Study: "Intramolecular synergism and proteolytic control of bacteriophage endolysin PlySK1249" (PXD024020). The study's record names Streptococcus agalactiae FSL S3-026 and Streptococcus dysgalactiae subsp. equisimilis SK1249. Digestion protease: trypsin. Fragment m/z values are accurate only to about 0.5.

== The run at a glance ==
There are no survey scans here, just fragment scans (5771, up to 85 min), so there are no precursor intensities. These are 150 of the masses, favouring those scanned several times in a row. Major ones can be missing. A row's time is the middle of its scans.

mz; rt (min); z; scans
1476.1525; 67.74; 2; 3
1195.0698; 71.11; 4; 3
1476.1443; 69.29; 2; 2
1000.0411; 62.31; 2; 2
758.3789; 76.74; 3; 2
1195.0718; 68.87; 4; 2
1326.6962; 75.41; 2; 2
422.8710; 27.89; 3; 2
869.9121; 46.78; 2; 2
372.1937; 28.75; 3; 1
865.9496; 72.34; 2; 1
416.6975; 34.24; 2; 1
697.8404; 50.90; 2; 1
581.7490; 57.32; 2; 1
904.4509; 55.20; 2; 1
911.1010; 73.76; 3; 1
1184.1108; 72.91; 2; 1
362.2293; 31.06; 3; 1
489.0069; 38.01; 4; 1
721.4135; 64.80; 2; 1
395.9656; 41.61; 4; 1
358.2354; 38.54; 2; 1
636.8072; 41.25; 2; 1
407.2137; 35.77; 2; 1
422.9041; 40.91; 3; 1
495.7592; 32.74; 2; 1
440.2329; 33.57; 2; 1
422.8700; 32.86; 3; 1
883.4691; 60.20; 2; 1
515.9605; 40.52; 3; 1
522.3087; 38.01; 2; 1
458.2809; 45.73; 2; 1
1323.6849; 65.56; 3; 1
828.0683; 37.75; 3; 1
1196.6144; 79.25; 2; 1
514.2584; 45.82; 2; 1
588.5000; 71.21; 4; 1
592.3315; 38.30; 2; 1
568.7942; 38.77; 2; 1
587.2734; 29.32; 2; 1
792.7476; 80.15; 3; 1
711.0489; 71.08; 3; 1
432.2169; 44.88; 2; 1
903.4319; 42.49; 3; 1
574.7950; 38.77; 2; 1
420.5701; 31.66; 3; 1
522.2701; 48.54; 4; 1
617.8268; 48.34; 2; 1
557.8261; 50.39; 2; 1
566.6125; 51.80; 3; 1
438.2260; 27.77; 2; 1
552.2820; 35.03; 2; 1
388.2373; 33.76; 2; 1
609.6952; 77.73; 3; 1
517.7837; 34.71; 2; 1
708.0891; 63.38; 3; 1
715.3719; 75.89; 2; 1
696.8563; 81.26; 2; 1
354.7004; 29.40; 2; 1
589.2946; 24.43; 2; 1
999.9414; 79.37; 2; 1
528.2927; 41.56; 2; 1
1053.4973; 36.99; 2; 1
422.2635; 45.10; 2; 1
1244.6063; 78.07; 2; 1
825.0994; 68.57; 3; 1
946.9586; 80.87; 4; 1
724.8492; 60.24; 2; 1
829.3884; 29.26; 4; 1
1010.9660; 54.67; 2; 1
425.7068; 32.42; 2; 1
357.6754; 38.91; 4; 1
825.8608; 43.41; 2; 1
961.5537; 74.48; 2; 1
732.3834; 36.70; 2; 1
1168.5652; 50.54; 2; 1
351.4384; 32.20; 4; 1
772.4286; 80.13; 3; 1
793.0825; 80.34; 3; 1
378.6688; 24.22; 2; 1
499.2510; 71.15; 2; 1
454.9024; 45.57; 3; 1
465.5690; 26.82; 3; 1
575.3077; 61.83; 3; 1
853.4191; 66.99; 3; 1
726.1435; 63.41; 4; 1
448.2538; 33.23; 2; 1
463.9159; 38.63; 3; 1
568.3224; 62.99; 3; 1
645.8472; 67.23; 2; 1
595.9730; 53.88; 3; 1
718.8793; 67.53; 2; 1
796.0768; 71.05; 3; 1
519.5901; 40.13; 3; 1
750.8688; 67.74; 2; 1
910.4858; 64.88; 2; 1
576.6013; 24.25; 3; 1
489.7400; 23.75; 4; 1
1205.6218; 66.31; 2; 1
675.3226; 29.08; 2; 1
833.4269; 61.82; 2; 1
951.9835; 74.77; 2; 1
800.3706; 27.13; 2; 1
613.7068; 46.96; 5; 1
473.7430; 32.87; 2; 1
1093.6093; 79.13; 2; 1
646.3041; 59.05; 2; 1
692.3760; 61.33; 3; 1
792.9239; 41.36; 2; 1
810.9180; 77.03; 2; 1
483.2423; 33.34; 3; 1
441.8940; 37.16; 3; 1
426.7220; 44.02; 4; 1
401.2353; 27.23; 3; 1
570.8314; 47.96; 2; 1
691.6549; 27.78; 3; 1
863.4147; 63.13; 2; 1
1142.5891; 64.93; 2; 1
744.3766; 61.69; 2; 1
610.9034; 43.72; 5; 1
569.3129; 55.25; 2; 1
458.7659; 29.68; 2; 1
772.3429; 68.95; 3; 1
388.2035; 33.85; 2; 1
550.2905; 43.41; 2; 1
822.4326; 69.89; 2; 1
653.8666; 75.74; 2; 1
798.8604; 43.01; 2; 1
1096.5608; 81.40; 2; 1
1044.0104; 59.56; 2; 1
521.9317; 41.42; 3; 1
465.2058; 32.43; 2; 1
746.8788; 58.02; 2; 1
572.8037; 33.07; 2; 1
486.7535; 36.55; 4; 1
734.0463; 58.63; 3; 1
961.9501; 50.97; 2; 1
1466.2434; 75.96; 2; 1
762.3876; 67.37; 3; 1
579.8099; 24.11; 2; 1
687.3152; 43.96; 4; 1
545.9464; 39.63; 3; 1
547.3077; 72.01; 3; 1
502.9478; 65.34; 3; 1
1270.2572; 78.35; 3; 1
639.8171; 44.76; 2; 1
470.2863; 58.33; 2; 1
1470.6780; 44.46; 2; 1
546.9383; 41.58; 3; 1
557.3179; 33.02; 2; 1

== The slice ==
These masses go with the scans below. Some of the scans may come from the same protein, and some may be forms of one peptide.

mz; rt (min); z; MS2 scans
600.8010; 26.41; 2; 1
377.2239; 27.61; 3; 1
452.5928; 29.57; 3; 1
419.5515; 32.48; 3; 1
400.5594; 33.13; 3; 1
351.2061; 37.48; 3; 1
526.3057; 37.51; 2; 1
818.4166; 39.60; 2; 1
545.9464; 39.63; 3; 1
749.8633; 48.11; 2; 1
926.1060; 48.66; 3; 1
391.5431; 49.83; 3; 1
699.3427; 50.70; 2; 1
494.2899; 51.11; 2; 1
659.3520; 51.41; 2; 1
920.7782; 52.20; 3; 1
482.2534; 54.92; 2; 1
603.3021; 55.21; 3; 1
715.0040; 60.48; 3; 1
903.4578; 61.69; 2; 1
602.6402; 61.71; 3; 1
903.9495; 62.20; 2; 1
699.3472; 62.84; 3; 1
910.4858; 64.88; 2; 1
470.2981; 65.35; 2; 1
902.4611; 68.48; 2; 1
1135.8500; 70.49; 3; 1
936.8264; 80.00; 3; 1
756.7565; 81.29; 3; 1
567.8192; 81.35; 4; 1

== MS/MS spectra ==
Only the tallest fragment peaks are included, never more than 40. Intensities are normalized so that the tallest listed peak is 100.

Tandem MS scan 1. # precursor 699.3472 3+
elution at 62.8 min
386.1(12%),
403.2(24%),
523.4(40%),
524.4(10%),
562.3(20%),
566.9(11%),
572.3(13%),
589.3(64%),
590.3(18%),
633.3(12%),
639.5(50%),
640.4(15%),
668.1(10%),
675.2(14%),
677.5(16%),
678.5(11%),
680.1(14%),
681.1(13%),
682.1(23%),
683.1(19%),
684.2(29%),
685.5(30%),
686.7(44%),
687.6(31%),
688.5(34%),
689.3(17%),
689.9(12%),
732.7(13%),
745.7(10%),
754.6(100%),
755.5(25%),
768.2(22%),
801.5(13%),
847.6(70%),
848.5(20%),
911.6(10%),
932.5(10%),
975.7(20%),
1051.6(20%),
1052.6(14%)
Interpreted peaks: no ion series assigned
Leading candidate: unknown

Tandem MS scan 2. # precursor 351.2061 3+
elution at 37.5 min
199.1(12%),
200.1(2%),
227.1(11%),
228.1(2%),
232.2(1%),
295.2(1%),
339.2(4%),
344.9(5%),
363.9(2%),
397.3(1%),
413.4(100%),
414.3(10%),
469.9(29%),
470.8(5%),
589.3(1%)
Interpreted peaks: {"a(2)": 199.1, "b(2)": 227.1, "y(7)(2+)": 413.4, "y(8)(2+)": 469.9, "y(5)": 589.3}
Leading candidate: IIVHAELEK, probability 0.90
From: Sortase A (strA, Q8E5N2)

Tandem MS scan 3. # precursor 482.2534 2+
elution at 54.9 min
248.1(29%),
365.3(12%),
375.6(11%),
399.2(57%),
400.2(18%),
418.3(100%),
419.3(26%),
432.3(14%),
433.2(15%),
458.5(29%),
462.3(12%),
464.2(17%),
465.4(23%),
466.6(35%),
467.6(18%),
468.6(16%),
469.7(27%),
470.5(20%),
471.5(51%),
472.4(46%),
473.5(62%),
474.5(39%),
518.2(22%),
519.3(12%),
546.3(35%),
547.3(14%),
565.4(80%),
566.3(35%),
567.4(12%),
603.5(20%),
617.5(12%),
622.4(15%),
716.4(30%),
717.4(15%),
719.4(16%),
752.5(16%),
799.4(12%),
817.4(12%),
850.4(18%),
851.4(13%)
Interpreted peaks: no ion series assigned
Leading candidate: none found

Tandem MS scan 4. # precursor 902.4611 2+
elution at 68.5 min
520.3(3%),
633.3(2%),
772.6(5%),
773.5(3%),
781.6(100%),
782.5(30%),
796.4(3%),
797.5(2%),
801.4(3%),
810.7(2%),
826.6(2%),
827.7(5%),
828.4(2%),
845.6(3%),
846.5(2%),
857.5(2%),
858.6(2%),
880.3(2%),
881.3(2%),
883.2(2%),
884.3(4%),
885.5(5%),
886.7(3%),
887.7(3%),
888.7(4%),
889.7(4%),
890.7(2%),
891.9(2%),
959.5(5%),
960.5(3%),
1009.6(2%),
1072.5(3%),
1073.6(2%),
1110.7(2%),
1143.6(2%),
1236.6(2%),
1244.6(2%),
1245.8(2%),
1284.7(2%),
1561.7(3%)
Interpreted peaks: {"y(5)": 520.3, "y(14)(2+)": 781.6, "y(7)": 796.4, "y(7) M+1": 797.5, "b(8)": 845.6, "b(8) M+1": 846.5, "y(8)": 959.5, "y(8) M+1": 960.5, "y(9)": 1072.5, "y(9) M+1": 1073.6, "y(11)": 1244.6, "b(11)": 1284.7, "y(14)": 1561.7}
Leading candidate: LEPGYTAIYYITQGSK, probability 0.99
From: C protein alpha-antigen (bca, A0AB38VNC5)

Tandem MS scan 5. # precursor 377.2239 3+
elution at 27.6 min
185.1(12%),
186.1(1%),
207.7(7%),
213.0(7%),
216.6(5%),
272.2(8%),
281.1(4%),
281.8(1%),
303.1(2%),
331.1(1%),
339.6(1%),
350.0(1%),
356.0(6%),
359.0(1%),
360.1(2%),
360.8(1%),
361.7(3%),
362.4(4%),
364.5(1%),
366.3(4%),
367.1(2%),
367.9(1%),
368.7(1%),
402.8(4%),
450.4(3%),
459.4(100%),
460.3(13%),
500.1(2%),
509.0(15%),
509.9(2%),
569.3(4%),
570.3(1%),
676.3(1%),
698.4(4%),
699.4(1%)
Interpreted peaks: {"a(2)": 185.1, "b(2)": 213.0, "y(3)(2+)": 216.6, "y(4)-H2O(2+)": 272.2, "y(4)(2+)": 281.1, "y(6)(2+)": 402.8, "y(7)(2+)": 459.4, "y(8)(2+)": 509.0, "b(5)": 569.3, "b(5) M+1": 570.3, "b(6)": 698.4, "b(6) M+1": 699.4}
Leading candidate: LVIKDEEKR, probability 0.99
From: Acetyltransferase, GNAT family (NCTC8181_01373, A0A2X2LZZ4)

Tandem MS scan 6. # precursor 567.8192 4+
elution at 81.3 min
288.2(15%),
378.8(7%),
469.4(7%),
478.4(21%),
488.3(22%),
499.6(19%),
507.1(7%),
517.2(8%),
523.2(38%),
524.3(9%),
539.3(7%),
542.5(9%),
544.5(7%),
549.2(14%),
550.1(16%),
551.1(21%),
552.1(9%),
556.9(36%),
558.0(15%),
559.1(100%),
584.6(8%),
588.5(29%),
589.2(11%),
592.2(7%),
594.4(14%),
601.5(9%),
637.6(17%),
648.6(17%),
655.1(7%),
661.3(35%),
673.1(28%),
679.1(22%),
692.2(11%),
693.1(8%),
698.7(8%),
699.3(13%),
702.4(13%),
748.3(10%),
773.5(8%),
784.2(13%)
Interpreted peaks: {"y(2)": 288.2, "b(7)(2+)": 378.8, "b(10)(2+)": 478.4, "y(4)": 488.3, "b(11)(2+)": 507.1, "b(12)(2+)": 542.5, "b(13)(2+)": 592.2, "y(5)": 601.5, "y(21)(3+)": 679.1, "y(6)": 702.4, "y(7)": 773.5, "b(17)(2+)": 784.2}
Leading candidate: SFTGHLLGAAGAVEAIATIEAIR, probability 0.90
From: 3-oxoacyl-[acyl-carrier-protein] synthase 2 (fabF, A0A7Z7P4A4)

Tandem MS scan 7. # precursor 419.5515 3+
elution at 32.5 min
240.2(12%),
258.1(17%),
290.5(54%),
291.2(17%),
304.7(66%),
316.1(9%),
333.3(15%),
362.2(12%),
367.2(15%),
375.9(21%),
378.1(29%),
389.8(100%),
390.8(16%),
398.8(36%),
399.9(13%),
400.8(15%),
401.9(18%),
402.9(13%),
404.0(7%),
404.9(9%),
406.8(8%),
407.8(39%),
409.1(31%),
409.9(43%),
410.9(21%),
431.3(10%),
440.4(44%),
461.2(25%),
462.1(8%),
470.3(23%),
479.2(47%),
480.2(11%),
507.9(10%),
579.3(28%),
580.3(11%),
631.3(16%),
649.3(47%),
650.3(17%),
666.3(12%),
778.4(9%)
Interpreted peaks: {"y(5)(2+)": 240.2, "b(5)(2+)": 304.7, "b(6)(2+)": 333.3, "b(3)": 362.2, "y(4)": 378.1, "b(7)(2+)": 389.8, "y(8)(2+)": 398.8, "b(8)-H2O(2+)": 431.3, "b(8)(2+)": 440.4, "b(4)": 461.2, "y(5)": 479.2, "y(5) M+1": 480.2, "y(7)": 649.3, "y(7) M+1": 650.3, "b(7)": 778.4}
Leading candidate: SHHVFGLTGSSK, probability 0.99
From: Sortase A (strA, Q8E5N2)

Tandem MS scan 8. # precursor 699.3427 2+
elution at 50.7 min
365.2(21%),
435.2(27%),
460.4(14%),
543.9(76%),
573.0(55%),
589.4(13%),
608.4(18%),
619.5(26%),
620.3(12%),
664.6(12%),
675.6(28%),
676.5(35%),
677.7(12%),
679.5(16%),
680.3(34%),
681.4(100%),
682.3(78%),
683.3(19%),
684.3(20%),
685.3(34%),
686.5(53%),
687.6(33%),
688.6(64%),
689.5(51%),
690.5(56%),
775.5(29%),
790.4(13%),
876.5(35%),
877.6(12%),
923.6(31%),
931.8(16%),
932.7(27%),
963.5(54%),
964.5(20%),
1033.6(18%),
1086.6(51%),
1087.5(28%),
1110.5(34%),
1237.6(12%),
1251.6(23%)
Interpreted peaks: {"b(4)": 435.2, "y(4)": 460.4, "y(5)": 589.4, "precursor-H2O(2+)": 690.5, "y(7)": 775.5, "y(8)": 876.5, "y(8) M+1": 877.6, "y(9)": 963.5, "y(9) M+1": 964.5, "y(10)": 1110.5, "b(12)": 1251.6}
Leading candidate: TGEFSTADESILK, probability 0.99
From: Sortase A (strA, Q8E5N2)

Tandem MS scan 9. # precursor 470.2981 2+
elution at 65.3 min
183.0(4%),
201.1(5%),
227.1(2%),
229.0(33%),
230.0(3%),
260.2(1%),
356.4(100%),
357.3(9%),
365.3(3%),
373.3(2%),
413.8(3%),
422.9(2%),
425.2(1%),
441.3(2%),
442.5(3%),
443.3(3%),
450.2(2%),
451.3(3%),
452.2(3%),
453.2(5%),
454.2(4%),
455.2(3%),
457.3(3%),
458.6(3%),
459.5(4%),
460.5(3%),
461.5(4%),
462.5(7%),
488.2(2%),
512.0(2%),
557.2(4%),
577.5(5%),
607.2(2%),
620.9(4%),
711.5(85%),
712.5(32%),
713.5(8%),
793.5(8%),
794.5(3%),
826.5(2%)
Interpreted peaks: {"a(2)": 201.1, "b(2)": 229.0, "y(2)": 260.2, "y(6)(2+)": 356.4, "y(3)": 373.3, "y(7)(2+)": 413.8, "precursor-H2O(2+)": 461.5, "y(6)": 711.5, "y(6) M+1": 712.5, "b(7)": 793.5, "b(7) M+1": 794.5, "y(7)": 826.5}
Leading candidate: IDPLQLIK, probability 0.99
From: C protein alpha-antigen (bca, A0AB38VNC5)

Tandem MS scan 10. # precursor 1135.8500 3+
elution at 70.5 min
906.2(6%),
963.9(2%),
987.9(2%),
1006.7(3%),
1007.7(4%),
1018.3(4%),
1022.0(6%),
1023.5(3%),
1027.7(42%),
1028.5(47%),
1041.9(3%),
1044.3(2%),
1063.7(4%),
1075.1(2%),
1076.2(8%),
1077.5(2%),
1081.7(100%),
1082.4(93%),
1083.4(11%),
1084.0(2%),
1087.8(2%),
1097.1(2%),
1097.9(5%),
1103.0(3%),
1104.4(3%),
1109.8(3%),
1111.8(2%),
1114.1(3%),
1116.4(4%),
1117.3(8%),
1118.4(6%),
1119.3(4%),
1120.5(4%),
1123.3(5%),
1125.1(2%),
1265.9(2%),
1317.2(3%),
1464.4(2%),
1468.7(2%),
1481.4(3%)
Interpreted peaks: no ion series assigned
Leading candidate: no reliable match

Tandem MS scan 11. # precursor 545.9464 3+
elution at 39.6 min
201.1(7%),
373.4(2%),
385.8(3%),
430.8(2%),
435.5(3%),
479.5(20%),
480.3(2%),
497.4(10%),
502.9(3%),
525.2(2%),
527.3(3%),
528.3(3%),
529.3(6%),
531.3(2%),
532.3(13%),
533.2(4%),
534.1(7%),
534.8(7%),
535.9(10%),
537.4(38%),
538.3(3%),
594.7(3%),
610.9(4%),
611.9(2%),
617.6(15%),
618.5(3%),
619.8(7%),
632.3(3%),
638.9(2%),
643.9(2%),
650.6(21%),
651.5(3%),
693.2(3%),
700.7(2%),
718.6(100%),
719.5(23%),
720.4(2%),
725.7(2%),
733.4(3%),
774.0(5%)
Interpreted peaks: {"b(2)": 201.1, "y(7)(2+)": 373.4, "y(13)(3+)": 479.5, "b(9)(2+)": 502.9, "b(11)(2+)": 617.6, "y(6)": 632.3, "y(13)(2+)": 718.6}
Leading candidate: VTPEHVEVIDDTPGK, probability 0.75
From: Sortase A (strA, Q8E5N2), if the peptide is right

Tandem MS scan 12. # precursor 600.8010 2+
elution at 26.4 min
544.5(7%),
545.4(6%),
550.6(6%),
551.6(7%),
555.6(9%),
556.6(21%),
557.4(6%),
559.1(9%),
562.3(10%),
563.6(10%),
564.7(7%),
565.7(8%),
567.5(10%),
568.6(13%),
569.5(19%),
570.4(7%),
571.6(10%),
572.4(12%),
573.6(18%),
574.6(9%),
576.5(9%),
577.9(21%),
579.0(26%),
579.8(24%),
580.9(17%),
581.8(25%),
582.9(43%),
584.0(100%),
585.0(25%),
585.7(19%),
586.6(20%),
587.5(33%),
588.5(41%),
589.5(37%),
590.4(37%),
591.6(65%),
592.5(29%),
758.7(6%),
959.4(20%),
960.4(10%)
Interpreted peaks: no ion series assigned
Leading candidate: unassigned

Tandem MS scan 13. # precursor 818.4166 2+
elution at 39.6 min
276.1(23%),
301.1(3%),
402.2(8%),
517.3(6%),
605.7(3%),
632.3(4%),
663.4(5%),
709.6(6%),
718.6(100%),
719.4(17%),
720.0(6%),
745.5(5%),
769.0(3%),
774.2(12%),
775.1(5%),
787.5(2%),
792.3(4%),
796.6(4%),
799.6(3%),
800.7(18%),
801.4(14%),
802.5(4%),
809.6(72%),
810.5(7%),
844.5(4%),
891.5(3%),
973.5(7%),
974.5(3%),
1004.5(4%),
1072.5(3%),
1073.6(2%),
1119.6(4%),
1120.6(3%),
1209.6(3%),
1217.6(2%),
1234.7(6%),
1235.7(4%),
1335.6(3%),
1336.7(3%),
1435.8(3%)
Interpreted peaks: {"y(3)": 301.1, "y(4)": 402.2, "y(5)": 517.3, "y(6)": 632.3, "b(6)": 663.4, "y(13)(2+)": 718.6, "y(14)(2+)": 769.0, "b(7)": 792.3, "precursor-H2O(2+)": 809.6, "y(8)": 844.5, "b(8)": 891.5, "y(9)": 973.5, "y(9) M+1": 974.5, "b(9)": 1004.5, "y(10)": 1072.5, "y(10) M+1": 1073.6, "b(10)": 1119.6, "b(10) M+1": 1120.6, "y(11)": 1209.6, "b(11)-NH3": 1217.6, "b(11)": 1234.7, "b(11) M+1": 1235.7, "b(12)": 1335.6, "b(12) M+1": 1336.7, "y(13)": 1435.8}
Leading candidate: VTPEHVEVIDDTPGK, probability 0.99
From: Sortase A (strA, Q8E5N2)

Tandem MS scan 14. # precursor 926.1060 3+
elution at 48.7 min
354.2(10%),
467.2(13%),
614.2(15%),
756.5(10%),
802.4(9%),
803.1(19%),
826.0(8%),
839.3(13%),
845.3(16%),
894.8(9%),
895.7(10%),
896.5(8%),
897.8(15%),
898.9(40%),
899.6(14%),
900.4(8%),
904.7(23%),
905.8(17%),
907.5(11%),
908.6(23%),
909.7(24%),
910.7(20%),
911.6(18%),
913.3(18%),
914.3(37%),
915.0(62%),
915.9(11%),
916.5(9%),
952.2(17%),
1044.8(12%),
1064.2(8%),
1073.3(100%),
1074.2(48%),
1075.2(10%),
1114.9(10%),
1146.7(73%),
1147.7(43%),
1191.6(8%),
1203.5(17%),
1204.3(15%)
Interpreted peaks: {"b(3)-H2O": 354.2, "b(4)-H2O": 467.2, "b(5)-H2O": 614.2, "y(15)(2+)": 756.5, "y(24)(3+)": 845.3, "y(17)(2+)": 894.8, "y(18)(2+)": 952.2, "y(20)(2+)": 1044.8, "y(21)-H2O(2+)": 1064.2, "y(21)(2+)": 1073.3, "y(22)(2+)": 1146.7, "y(23)(2+)": 1203.5}
Leading candidate: ENQIM(+15.99)GGQNNYALASHHVFGLTGSSK, probability 0.90
From: Sortase A (strA, Q8E5N2)

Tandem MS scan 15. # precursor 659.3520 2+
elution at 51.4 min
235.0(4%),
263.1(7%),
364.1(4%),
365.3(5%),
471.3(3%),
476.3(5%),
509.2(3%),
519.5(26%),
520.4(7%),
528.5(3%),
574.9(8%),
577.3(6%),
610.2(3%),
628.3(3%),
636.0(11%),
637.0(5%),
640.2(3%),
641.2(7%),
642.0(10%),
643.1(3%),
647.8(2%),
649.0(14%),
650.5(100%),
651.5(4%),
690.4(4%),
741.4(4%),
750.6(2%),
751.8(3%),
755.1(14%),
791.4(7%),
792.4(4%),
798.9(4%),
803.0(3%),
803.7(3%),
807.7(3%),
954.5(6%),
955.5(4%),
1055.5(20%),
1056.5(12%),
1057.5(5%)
Interpreted peaks: {"a(2)": 235.0, "b(2)": 263.1, "b(3)": 364.1, "y(4)": 476.3, "b(4)-H2O": 509.2, "y(9)-H2O(2+)": 519.5, "y(5)": 577.3, "b(5)-H2O": 610.2, "b(5)": 628.3, "precursor-H2O(2+)": 650.5, "y(6)": 690.4, "b(6)": 741.4, "y(7)": 791.4, "y(7) M+1": 792.4, "y(8)": 954.5, "y(8) M+1": 955.5, "y(9)": 1055.5, "y(9) M+1": 1056.5}
Leading candidate: VYTYTITEISK, probability 0.99
From: Sortase A (strA, Q8E5N2)

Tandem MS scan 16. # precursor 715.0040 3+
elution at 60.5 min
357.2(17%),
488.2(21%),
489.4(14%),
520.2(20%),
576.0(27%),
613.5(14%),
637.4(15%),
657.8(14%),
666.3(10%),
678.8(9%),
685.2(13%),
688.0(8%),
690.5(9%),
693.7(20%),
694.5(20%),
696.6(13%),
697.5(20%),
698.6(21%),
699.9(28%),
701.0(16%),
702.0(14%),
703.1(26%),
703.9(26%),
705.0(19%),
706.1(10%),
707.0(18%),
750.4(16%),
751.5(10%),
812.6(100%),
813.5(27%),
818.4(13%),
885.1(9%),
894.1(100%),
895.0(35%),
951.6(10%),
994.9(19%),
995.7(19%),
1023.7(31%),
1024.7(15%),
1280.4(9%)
Interpreted peaks: no ion series assigned
Leading candidate: unidentified

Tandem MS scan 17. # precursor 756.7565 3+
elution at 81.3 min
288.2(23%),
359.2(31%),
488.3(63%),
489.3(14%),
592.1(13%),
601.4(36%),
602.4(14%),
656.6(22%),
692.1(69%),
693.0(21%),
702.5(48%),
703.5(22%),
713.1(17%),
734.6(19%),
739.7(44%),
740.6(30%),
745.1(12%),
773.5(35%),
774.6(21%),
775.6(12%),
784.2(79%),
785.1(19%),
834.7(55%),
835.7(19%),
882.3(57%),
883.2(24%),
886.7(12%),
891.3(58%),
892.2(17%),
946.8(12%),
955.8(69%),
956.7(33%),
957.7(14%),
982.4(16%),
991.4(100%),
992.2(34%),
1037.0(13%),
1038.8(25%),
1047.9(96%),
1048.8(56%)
The same neutral mass as scan 6, in a different charge state and at about the same time. Recurring here: scan 6's b(13)(2+), b(17)(2+), y(2), y(4), y(5), y(6) and y(7).
Interpreted peaks: {"y(2)": 288.2, "y(3)": 359.2, "y(4)": 488.3, "y(4) M+1": 489.3, "b(13)(2+)": 592.1, "y(5)": 601.4, "y(5) M+1": 602.4, "b(14)(2+)": 656.6, "b(15)(2+)": 692.1, "y(6)": 702.5, "y(6) M+1": 703.5, "y(7)": 773.5, "y(7) M+1": 774.6, "b(17)(2+)": 784.2, "b(18)(2+)": 834.7, "b(19)(2+)": 891.3, "b(20)-H2O(2+)": 946.8, "b(20)(2+)": 955.8, "b(21)(2+)": 991.4, "b(22)-H2O(2+)": 1038.8, "b(22)(2+)": 1047.9}
Leading candidate: SFTGHLLGAAGAVEAIATIEAIR, probability 0.90
From: 3-oxoacyl-[acyl-carrier-protein] synthase 2 (fabF, A0A7Z7P4A4)

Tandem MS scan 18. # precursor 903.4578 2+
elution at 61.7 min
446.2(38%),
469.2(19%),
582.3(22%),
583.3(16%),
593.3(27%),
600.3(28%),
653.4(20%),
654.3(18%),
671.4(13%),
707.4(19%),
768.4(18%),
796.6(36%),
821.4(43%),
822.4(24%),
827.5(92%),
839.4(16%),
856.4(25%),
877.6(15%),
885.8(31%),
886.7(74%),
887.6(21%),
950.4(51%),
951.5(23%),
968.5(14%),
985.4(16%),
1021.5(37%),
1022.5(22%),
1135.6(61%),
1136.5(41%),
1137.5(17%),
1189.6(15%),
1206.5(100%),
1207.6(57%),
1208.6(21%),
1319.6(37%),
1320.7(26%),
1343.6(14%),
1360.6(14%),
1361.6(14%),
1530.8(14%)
Interpreted peaks: {"y(4)": 446.2, "b(5)-H2O": 469.2, "b(6)-H2O": 582.3, "y(5)": 593.3, "b(6)": 600.3, "b(7)-H2O": 653.4, "b(7)": 671.4, "y(6)": 707.4, "b(8)-NH3": 768.4, "y(15)(2+)": 796.6, "y(7)": 821.4, "y(7) M+1": 822.4, "b(9)-NH3": 839.4, "b(9)": 856.4, "y(8)": 950.4, "y(8) M+1": 951.5, "b(10)-NH3": 968.5, "b(10)": 985.4, "y(9)": 1021.5, "y(9) M+1": 1022.5, "y(10)": 1135.6, "y(10) M+1": 1136.5, "y(11)-NH3": 1189.6, "y(11)": 1206.5, "y(11) M+1": 1207.6, "y(12)": 1319.6, "y(12) M+1": 1320.7, "b(13)-NH3": 1343.6, "b(13)": 1360.6, "b(13) M+1": 1361.6, "b(15)": 1530.8}
Leading candidate: TLNSAIANAENNFGLEK, probability 0.99
From: Large ribosomal subunit protein uL22 (rplV, Q8E7T4)

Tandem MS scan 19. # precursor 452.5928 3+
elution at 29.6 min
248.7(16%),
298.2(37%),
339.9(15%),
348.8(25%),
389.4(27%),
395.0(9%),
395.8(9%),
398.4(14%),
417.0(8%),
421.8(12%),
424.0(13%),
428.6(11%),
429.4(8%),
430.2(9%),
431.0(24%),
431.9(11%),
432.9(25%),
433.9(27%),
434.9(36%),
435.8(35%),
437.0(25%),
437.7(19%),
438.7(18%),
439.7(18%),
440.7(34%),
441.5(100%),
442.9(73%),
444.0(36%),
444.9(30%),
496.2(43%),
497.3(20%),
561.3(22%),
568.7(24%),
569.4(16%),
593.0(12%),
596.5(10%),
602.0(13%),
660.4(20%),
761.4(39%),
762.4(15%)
Interpreted peaks: {"b(4)(2+)": 248.7, "b(5)(2+)": 298.2, "b(6)-H2O(2+)": 339.9, "b(6)(2+)": 348.8, "b(7)-H2O(2+)": 389.4, "b(7)(2+)": 398.4, "y(8)(2+)": 431.0, "b(4)": 496.2, "y(5)": 561.3, "b(11)-H2O(2+)": 596.5, "y(6)": 660.4, "y(7)": 761.4, "y(7) M+1": 762.4}
Leading candidate: RTTHVTVVVSEK, probability 0.90
From: Large ribosomal subunit protein uL22 (rplV, Q8E7T4)

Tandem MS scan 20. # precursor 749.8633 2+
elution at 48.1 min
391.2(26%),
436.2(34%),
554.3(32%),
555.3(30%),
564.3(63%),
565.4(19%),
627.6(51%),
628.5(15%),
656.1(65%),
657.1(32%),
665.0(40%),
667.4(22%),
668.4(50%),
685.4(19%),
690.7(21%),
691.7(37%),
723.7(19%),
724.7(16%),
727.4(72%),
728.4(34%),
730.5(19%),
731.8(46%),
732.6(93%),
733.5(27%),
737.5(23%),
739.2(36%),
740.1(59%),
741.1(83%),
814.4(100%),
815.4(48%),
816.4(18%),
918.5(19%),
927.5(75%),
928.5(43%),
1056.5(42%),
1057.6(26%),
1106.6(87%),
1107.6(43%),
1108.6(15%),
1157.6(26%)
Interpreted peaks: {"y(4)": 436.2, "b(6)-H2O": 554.3, "y(6)": 564.3, "y(6) M+1": 565.4, "y(13)(2+)": 665.0, "b(7)-H2O": 667.4, "b(7)": 685.4, "y(7)": 727.4, "y(7) M+1": 728.4, "precursor-H2O(2+)": 741.1, "y(8)": 814.4, "y(8) M+1": 815.4, "b(9)-NH3": 918.5, "y(9)": 927.5, "y(9) M+1": 928.5, "y(10)": 1056.5, "y(10) M+1": 1057.6, "y(11)": 1157.6}
Leading candidate: GLGNTELSYGAGTMK, probability 0.99
From: Sortase A (strA, Q8E5N2)

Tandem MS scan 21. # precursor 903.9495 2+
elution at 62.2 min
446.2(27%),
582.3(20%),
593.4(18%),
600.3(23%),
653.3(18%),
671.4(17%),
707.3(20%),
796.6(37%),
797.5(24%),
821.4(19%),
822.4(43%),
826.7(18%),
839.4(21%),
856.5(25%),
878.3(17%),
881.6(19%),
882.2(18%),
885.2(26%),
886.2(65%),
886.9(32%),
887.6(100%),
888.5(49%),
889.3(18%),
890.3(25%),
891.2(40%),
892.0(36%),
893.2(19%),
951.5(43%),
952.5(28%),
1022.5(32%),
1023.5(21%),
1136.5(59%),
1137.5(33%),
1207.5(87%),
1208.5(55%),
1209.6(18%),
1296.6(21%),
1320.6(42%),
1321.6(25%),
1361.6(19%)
Compared with scan 18, the neutral mass is about 0.98 Da heavier. The peaks in common include scan 18's b(6), b(7), b(9), y(4), y(5) and y(6).
Interpreted peaks: {"y(4)": 446.2, "b(6)-H2O": 582.3, "y(5)": 593.4, "b(6)": 600.3, "b(7)-H2O": 653.3, "b(7)": 671.4, "y(6)": 707.3, "y(7)": 822.4, "b(9)-NH3": 839.4, "b(9)": 856.5, "y(8)": 951.5, "y(8) M+1": 952.5, "y(9)": 1022.5, "y(9) M+1": 1023.5, "y(10)": 1136.5, "y(10) M+1": 1137.5, "y(11)": 1207.5, "y(11) M+1": 1208.5, "y(12)": 1320.6, "y(12) M+1": 1321.6, "b(13)": 1361.6}
Leading candidate: TLNSAIANAEN(+0.98)NFGLEK, probability 0.85; or TLNSAIANAENN(+0.98)FGLEK, probability 0.10
From: Large ribosomal subunit protein uL22 (rplV, Q8E7T4)

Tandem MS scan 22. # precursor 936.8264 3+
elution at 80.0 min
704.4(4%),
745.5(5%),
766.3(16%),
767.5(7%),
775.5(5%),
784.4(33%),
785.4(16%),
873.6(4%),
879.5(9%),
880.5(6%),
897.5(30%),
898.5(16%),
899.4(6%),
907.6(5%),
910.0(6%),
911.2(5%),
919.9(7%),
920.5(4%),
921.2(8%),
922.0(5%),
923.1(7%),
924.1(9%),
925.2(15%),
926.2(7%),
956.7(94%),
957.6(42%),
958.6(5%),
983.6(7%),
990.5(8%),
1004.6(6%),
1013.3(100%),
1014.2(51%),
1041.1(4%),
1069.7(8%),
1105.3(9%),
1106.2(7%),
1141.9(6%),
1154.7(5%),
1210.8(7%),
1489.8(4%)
Interpreted peaks: {"y(6)": 704.4, "b(8)-H2O": 766.3, "b(8)-H2O M+1": 767.5, "y(7)": 775.5, "b(8)": 784.4, "b(8) M+1": 785.4, "b(9)-H2O": 879.5, "b(9)-H2O M+1": 880.5, "b(9)": 897.5, "b(9) M+1": 898.5, "b(17)(2+)": 910.0, "y(18)(2+)": 956.7, "y(10)": 990.5, "y(19)(2+)": 1013.3, "y(20)(2+)": 1069.7, "y(21)(2+)": 1105.3}
Leading candidate: AWLGTAAILPQYQGQGYGSAAMALLEK, probability 0.90
From: Acetyltransferase, GNAT family (NCTC8181_01373, A0A2X2LZZ4)

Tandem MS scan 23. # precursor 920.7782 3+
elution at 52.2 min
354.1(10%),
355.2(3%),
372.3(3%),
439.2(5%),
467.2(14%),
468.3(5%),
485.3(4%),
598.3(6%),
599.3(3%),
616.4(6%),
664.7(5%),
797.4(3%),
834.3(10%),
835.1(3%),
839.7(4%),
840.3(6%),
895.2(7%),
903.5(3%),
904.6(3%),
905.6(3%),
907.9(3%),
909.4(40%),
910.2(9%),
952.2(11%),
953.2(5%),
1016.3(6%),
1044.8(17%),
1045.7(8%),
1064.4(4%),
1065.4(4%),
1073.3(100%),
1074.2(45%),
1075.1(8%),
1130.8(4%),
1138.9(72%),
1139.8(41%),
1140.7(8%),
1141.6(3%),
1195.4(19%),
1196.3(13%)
Relative to scan 14, the neutral mass is about 15.98 Da lighter. Shared peaks include scan 14's y(17)(2+), y(18)(2+), y(20)(2+) and y(21)(2+). Moved by the same mass, divided by the ion's charge: that scan's y(22)(2+) to 1138.9, y(23)(2+) to 1195.4.
Interpreted peaks: {"b(3)-H2O": 354.1, "b(3)": 372.3, "b(4)-H2O": 467.2, "b(4)": 485.3, "b(5)-H2O": 598.3, "b(5)": 616.4, "y(13)(2+)": 664.7, "b(8)-H2O": 840.3, "y(17)(2+)": 895.2, "y(18)(2+)": 952.2, "y(19)(2+)": 1016.3, "y(20)(2+)": 1044.8, "y(21)(2+)": 1073.3, "y(22)(2+)": 1138.9, "y(23)(2+)": 1195.4}
Leading candidate: ENQIMGGQNNYALASHHVFGLTGSSK, probability 0.90
From: Sortase A (strA, Q8E5N2)

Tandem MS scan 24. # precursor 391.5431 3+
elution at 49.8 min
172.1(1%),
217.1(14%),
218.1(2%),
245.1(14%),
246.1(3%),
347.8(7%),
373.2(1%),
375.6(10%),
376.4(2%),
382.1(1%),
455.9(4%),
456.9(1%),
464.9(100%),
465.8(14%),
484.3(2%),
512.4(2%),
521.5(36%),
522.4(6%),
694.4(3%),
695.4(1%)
Interpreted peaks: {"a(2)": 217.1, "b(2)": 245.1, "y(6)(2+)": 347.8, "y(8)-H2O(2+)": 455.9, "y(8)(2+)": 464.9, "y(4)": 484.3, "y(9)-H2O(2+)": 512.4, "y(9)(2+)": 521.5, "y(6)": 694.4, "y(6) M+1": 695.4}
Leading candidate: MLFSPLEHAK, probability 0.99
From: Sortase A (strA, Q8E5N2)

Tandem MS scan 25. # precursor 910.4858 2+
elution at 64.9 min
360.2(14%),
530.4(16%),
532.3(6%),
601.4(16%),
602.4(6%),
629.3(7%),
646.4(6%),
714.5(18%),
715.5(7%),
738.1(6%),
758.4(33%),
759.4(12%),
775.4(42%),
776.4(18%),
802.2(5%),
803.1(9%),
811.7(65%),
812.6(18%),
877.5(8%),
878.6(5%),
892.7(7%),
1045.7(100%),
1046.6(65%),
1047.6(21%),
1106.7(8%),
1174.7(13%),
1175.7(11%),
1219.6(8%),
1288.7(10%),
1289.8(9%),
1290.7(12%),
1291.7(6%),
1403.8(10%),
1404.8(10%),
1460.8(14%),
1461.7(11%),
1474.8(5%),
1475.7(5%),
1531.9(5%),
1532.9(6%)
Interpreted peaks: {"y(14)(2+)": 738.1, "a(7)": 775.4, "y(14)": 1474.8, "y(14) M+1": 1475.7}
Leading candidate: TDESQIESKTATGIIVK, probability 0.55
From: Pneumococcal-type histidine triad protein (OPT59_02040, A0AB38Y226), if the peptide is right

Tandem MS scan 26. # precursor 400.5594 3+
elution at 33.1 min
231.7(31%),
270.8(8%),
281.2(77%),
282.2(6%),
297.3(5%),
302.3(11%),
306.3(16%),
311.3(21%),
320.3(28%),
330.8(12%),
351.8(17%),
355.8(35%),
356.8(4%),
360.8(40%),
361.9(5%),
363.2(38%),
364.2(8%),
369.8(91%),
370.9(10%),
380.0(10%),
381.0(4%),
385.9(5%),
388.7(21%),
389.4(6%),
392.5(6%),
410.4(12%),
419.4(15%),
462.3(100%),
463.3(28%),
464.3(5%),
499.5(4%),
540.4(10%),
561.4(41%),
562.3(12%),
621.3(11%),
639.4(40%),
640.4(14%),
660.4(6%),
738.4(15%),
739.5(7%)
Compared with scan 19, the neutral mass is about 156.10 Da lighter. Shared peaks include that scan's y(5) and y(6). Moved by the same mass, divided by the ion's charge: that scan's b(6)(2+) to 270.8 (b(5)(2+) here), b(7)(2+) to 320.3 (b(6)(2+) here).
Interpreted peaks: {"y(4)(2+)": 231.7, "b(5)(2+)": 270.8, "y(5)(2+)": 281.2, "b(6)-H2O(2+)": 311.3, "b(6)(2+)": 320.3, "y(6)(2+)": 330.8, "y(3)": 363.2, "y(3) M+1": 364.2, "b(7)(2+)": 369.8, "b(8)-H2O(2+)": 410.4, "b(8)(2+)": 419.4, "y(4)": 462.3, "y(4) M+1": 463.3, "y(9)(2+)": 499.5, "b(5)": 540.4, "y(5)": 561.4, "y(5) M+1": 562.3, "b(6)-H2O": 621.3, "b(6)": 639.4, "b(6) M+1": 640.4, "y(6)": 660.4, "b(7)": 738.4, "b(7) M+1": 739.5}
Leading candidate: TTHVTVVVSEK, probability 0.99
From: Large ribosomal subunit protein uL22 (rplV, Q8E7T4)

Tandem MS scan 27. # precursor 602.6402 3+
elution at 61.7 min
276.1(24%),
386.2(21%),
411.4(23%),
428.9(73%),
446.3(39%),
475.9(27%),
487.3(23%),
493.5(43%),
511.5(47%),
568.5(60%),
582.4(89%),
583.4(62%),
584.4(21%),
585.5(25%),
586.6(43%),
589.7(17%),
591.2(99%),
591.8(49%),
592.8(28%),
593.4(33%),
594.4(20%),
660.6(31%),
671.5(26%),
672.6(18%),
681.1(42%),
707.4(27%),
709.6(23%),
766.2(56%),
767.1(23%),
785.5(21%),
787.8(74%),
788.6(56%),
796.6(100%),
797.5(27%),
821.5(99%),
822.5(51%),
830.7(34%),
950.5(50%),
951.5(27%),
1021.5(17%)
The same neutral mass as scan 18, in a different charge state and at about the same time. Shared peaks include scan 18's b(7), y(4), y(5), y(6), y(7), y(8), y(9) and y(15)(2+).
Interpreted peaks: {"y(2)": 276.1, "y(7)(2+)": 411.4, "b(9)(2+)": 428.9, "y(4)": 446.3, "y(8)(2+)": 475.9, "b(5)": 487.3, "b(10)(2+)": 493.5, "y(9)(2+)": 511.5, "y(10)(2+)": 568.5, "b(6)-H2O": 582.4, "y(5)": 593.4, "y(12)(2+)": 660.6, "b(7)": 671.5, "b(13)(2+)": 681.1, "y(6)": 707.4, "b(14)(2+)": 709.6, "b(15)(2+)": 766.2, "b(8)": 785.5, "y(15)(2+)": 796.6, "y(7)": 821.5, "y(7) M+1": 822.5, "b(16)(2+)": 830.7, "y(8)": 950.5, "y(8) M+1": 951.5, "y(9)": 1021.5}
Leading candidate: TLNSAIANAENNFGLEK, probability 0.99
From: Large ribosomal subunit protein uL22 (rplV, Q8E7T4)

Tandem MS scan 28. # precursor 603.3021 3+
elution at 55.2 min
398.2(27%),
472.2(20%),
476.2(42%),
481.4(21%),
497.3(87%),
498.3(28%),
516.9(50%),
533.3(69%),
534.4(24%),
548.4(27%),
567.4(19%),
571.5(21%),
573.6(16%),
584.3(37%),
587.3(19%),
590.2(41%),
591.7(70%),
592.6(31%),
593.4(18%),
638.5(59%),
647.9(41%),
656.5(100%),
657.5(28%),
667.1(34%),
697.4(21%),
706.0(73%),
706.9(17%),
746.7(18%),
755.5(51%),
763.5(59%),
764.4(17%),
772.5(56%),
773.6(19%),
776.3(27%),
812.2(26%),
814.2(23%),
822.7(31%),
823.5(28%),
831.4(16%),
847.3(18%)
Interpreted peaks: {"b(4)": 398.2, "b(9)-H2O(2+)": 472.2, "y(4)": 476.2, "b(9)(2+)": 481.4, "b(5)": 497.3, "b(5) M+1": 498.3, "b(10)(2+)": 516.9, "y(5)": 533.3, "y(5) M+1": 534.4, "y(10)(2+)": 548.4, "b(6)": 584.3, "b(12)(2+)": 638.5, "y(12)(2+)": 656.5, "b(13)(2+)": 667.1, "y(13)(2+)": 706.0, "y(14)(2+)": 755.5, "y(7)": 776.3, "y(15)(2+)": 812.2, "b(16)(2+)": 831.4, "y(8)": 847.3}
Leading candidate: ANLVVSETFANEGPTMK, probability 0.99
From: Large ribosomal subunit protein uL22 (rplV, Q8E7T4)

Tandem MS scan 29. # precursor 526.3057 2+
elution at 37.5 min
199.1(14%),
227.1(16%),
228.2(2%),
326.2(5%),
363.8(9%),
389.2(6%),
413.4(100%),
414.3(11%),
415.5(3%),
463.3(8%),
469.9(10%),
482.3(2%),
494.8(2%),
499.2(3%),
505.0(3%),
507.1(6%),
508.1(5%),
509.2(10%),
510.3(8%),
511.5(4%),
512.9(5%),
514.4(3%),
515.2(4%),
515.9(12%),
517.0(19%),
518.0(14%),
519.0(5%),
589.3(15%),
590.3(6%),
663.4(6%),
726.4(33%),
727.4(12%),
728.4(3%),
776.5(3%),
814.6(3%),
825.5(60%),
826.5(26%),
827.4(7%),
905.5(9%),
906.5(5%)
Same neutral mass as scan 2, in a different charge state and at about the same time. The peaks in common include that scan's b(2), y(5), y(7)(2+) and y(8)(2+).
Interpreted peaks: {"a(2)": 199.1, "b(2)": 227.1, "b(3)": 326.2, "y(6)(2+)": 363.8, "y(3)": 389.2, "y(7)(2+)": 413.4, "b(4)": 463.3, "y(8)(2+)": 469.9, "y(5)": 589.3, "y(5) M+1": 590.3, "b(6)": 663.4, "y(6)": 726.4, "y(6) M+1": 727.4, "b(7)": 776.5, "y(7)": 825.5, "y(7) M+1": 826.5, "b(8)": 905.5, "b(8) M+1": 906.5}
Leading candidate: IIVHAELEK, probability 0.90
From: Sortase A (strA, Q8E5N2)

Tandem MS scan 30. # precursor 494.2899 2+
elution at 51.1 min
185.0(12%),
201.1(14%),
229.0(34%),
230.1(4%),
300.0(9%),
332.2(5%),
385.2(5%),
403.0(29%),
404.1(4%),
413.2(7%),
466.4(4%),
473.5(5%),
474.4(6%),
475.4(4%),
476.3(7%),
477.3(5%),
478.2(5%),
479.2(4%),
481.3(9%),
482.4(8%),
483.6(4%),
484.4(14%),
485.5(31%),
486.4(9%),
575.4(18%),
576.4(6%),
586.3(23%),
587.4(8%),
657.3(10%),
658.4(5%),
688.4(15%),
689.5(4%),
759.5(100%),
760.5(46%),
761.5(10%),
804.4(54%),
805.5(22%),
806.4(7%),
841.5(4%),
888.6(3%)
Interpreted peaks: {"a(2)": 201.1, "b(2)": 229.0, "b(3)": 300.0, "a(4)": 385.2, "b(4)": 413.2, "y(4)": 474.4, "precursor-H2O(2+)": 485.5, "y(5)": 575.4, "y(5) M+1": 576.4, "y(6)": 688.4, "y(6) M+1": 689.5, "y(7)": 759.5, "y(7) M+1": 760.5, "b(8)": 841.5, "y(8)": 888.6}
Leading candidate: VEALTEVVK, probability 0.99
From: S-adenosylmethionine synthase (metK, A0AAE9QRG6)

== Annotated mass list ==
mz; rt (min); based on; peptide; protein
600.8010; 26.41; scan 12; unlabelled; -
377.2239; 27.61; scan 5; LVIKDEEKR; Acetyltransferase, GNAT family (A0A2X2LZZ4)
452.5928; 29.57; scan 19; RTTHVTVVVSEK; rplV
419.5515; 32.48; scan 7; SHHVFGLTGSSK; strA
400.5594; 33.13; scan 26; TTHVTVVVSEK; rplV
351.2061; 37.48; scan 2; IIVHAELEK; strA
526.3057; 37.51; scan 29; IIVHAELEK; strA
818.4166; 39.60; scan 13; VTPEHVEVIDDTPGK; strA
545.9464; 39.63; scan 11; VTPEHVEVIDDTPGK (uncertain); strA, if the peptide is right
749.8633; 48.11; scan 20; GLGNTELSYGAGTMK; strA
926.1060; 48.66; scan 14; ENQIM(+15.99)GGQNNYALASHHVFGLTGSSK; strA
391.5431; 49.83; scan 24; MLFSPLEHAK; strA
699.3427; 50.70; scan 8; TGEFSTADESILK; strA
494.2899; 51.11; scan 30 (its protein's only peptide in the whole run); VEALTEVVK; metK (rests on one peptide)
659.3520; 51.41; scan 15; VYTYTITEISK; strA
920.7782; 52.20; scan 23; ENQIMGGQNNYALASHHVFGLTGSSK; strA
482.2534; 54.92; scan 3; unlabelled; -
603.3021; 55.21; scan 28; ANLVVSETFANEGPTMK; rplV
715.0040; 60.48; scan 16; unlabelled; -
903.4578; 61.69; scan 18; TLNSAIANAENNFGLEK; rplV
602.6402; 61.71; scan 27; TLNSAIANAENNFGLEK; rplV
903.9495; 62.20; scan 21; TLNSAIANAEN(+0.98)NFGLEK (site uncertain); rplV
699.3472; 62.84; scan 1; unlabelled; -
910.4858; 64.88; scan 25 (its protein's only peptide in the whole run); TDESQIESKTATGIIVK (uncertain); Pneumococcal-type histidine triad protein (A0AB38Y226), if the peptide is right (rests on one peptide)
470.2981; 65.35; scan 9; IDPLQLIK; bca
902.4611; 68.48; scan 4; LEPGYTAIYYITQGSK; bca
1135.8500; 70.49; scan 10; unlabelled; -
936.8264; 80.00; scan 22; AWLGTAAILPQYQGQGYGSAAMALLEK; Acetyltransferase, GNAT family (A0A2X2LZZ4)
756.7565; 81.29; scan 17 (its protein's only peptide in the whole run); SFTGHLLGAAGAVEAIATIEAIR; fabF (rests on one peptide)
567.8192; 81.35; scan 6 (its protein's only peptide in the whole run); SFTGHLLGAAGAVEAIATIEAIR; fabF (rests on one peptide)

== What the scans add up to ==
- Scans 2, 7, 8, 13, 14, 15, 20, 23, 24 and 29: 8 peptides of Sortase A (strA, Q8E5N2). These scans cover residues 110-160, 173-198 and 215-236 of its 247 residues. Scan 11 may belong here too.
- Scans 4 and 9: 2 peptides of C protein alpha-antigen (bca, A0AB38VNC5). These scans cover residues 91-114 of its 854 residues.
- Scans 5 and 22: 2 peptides of Acetyltransferase, GNAT family (NCTC8181_01373, A0A2X2LZZ4). These scans cover residues 71-106 of its 156 residues.
- Scans 18, 19, 21, 26, 27 and 28: 4 peptides of Large ribosomal subunit protein uL22 (rplV, Q8E7T4). These scans cover residues 54-87 and 103-114 of its 114 residues.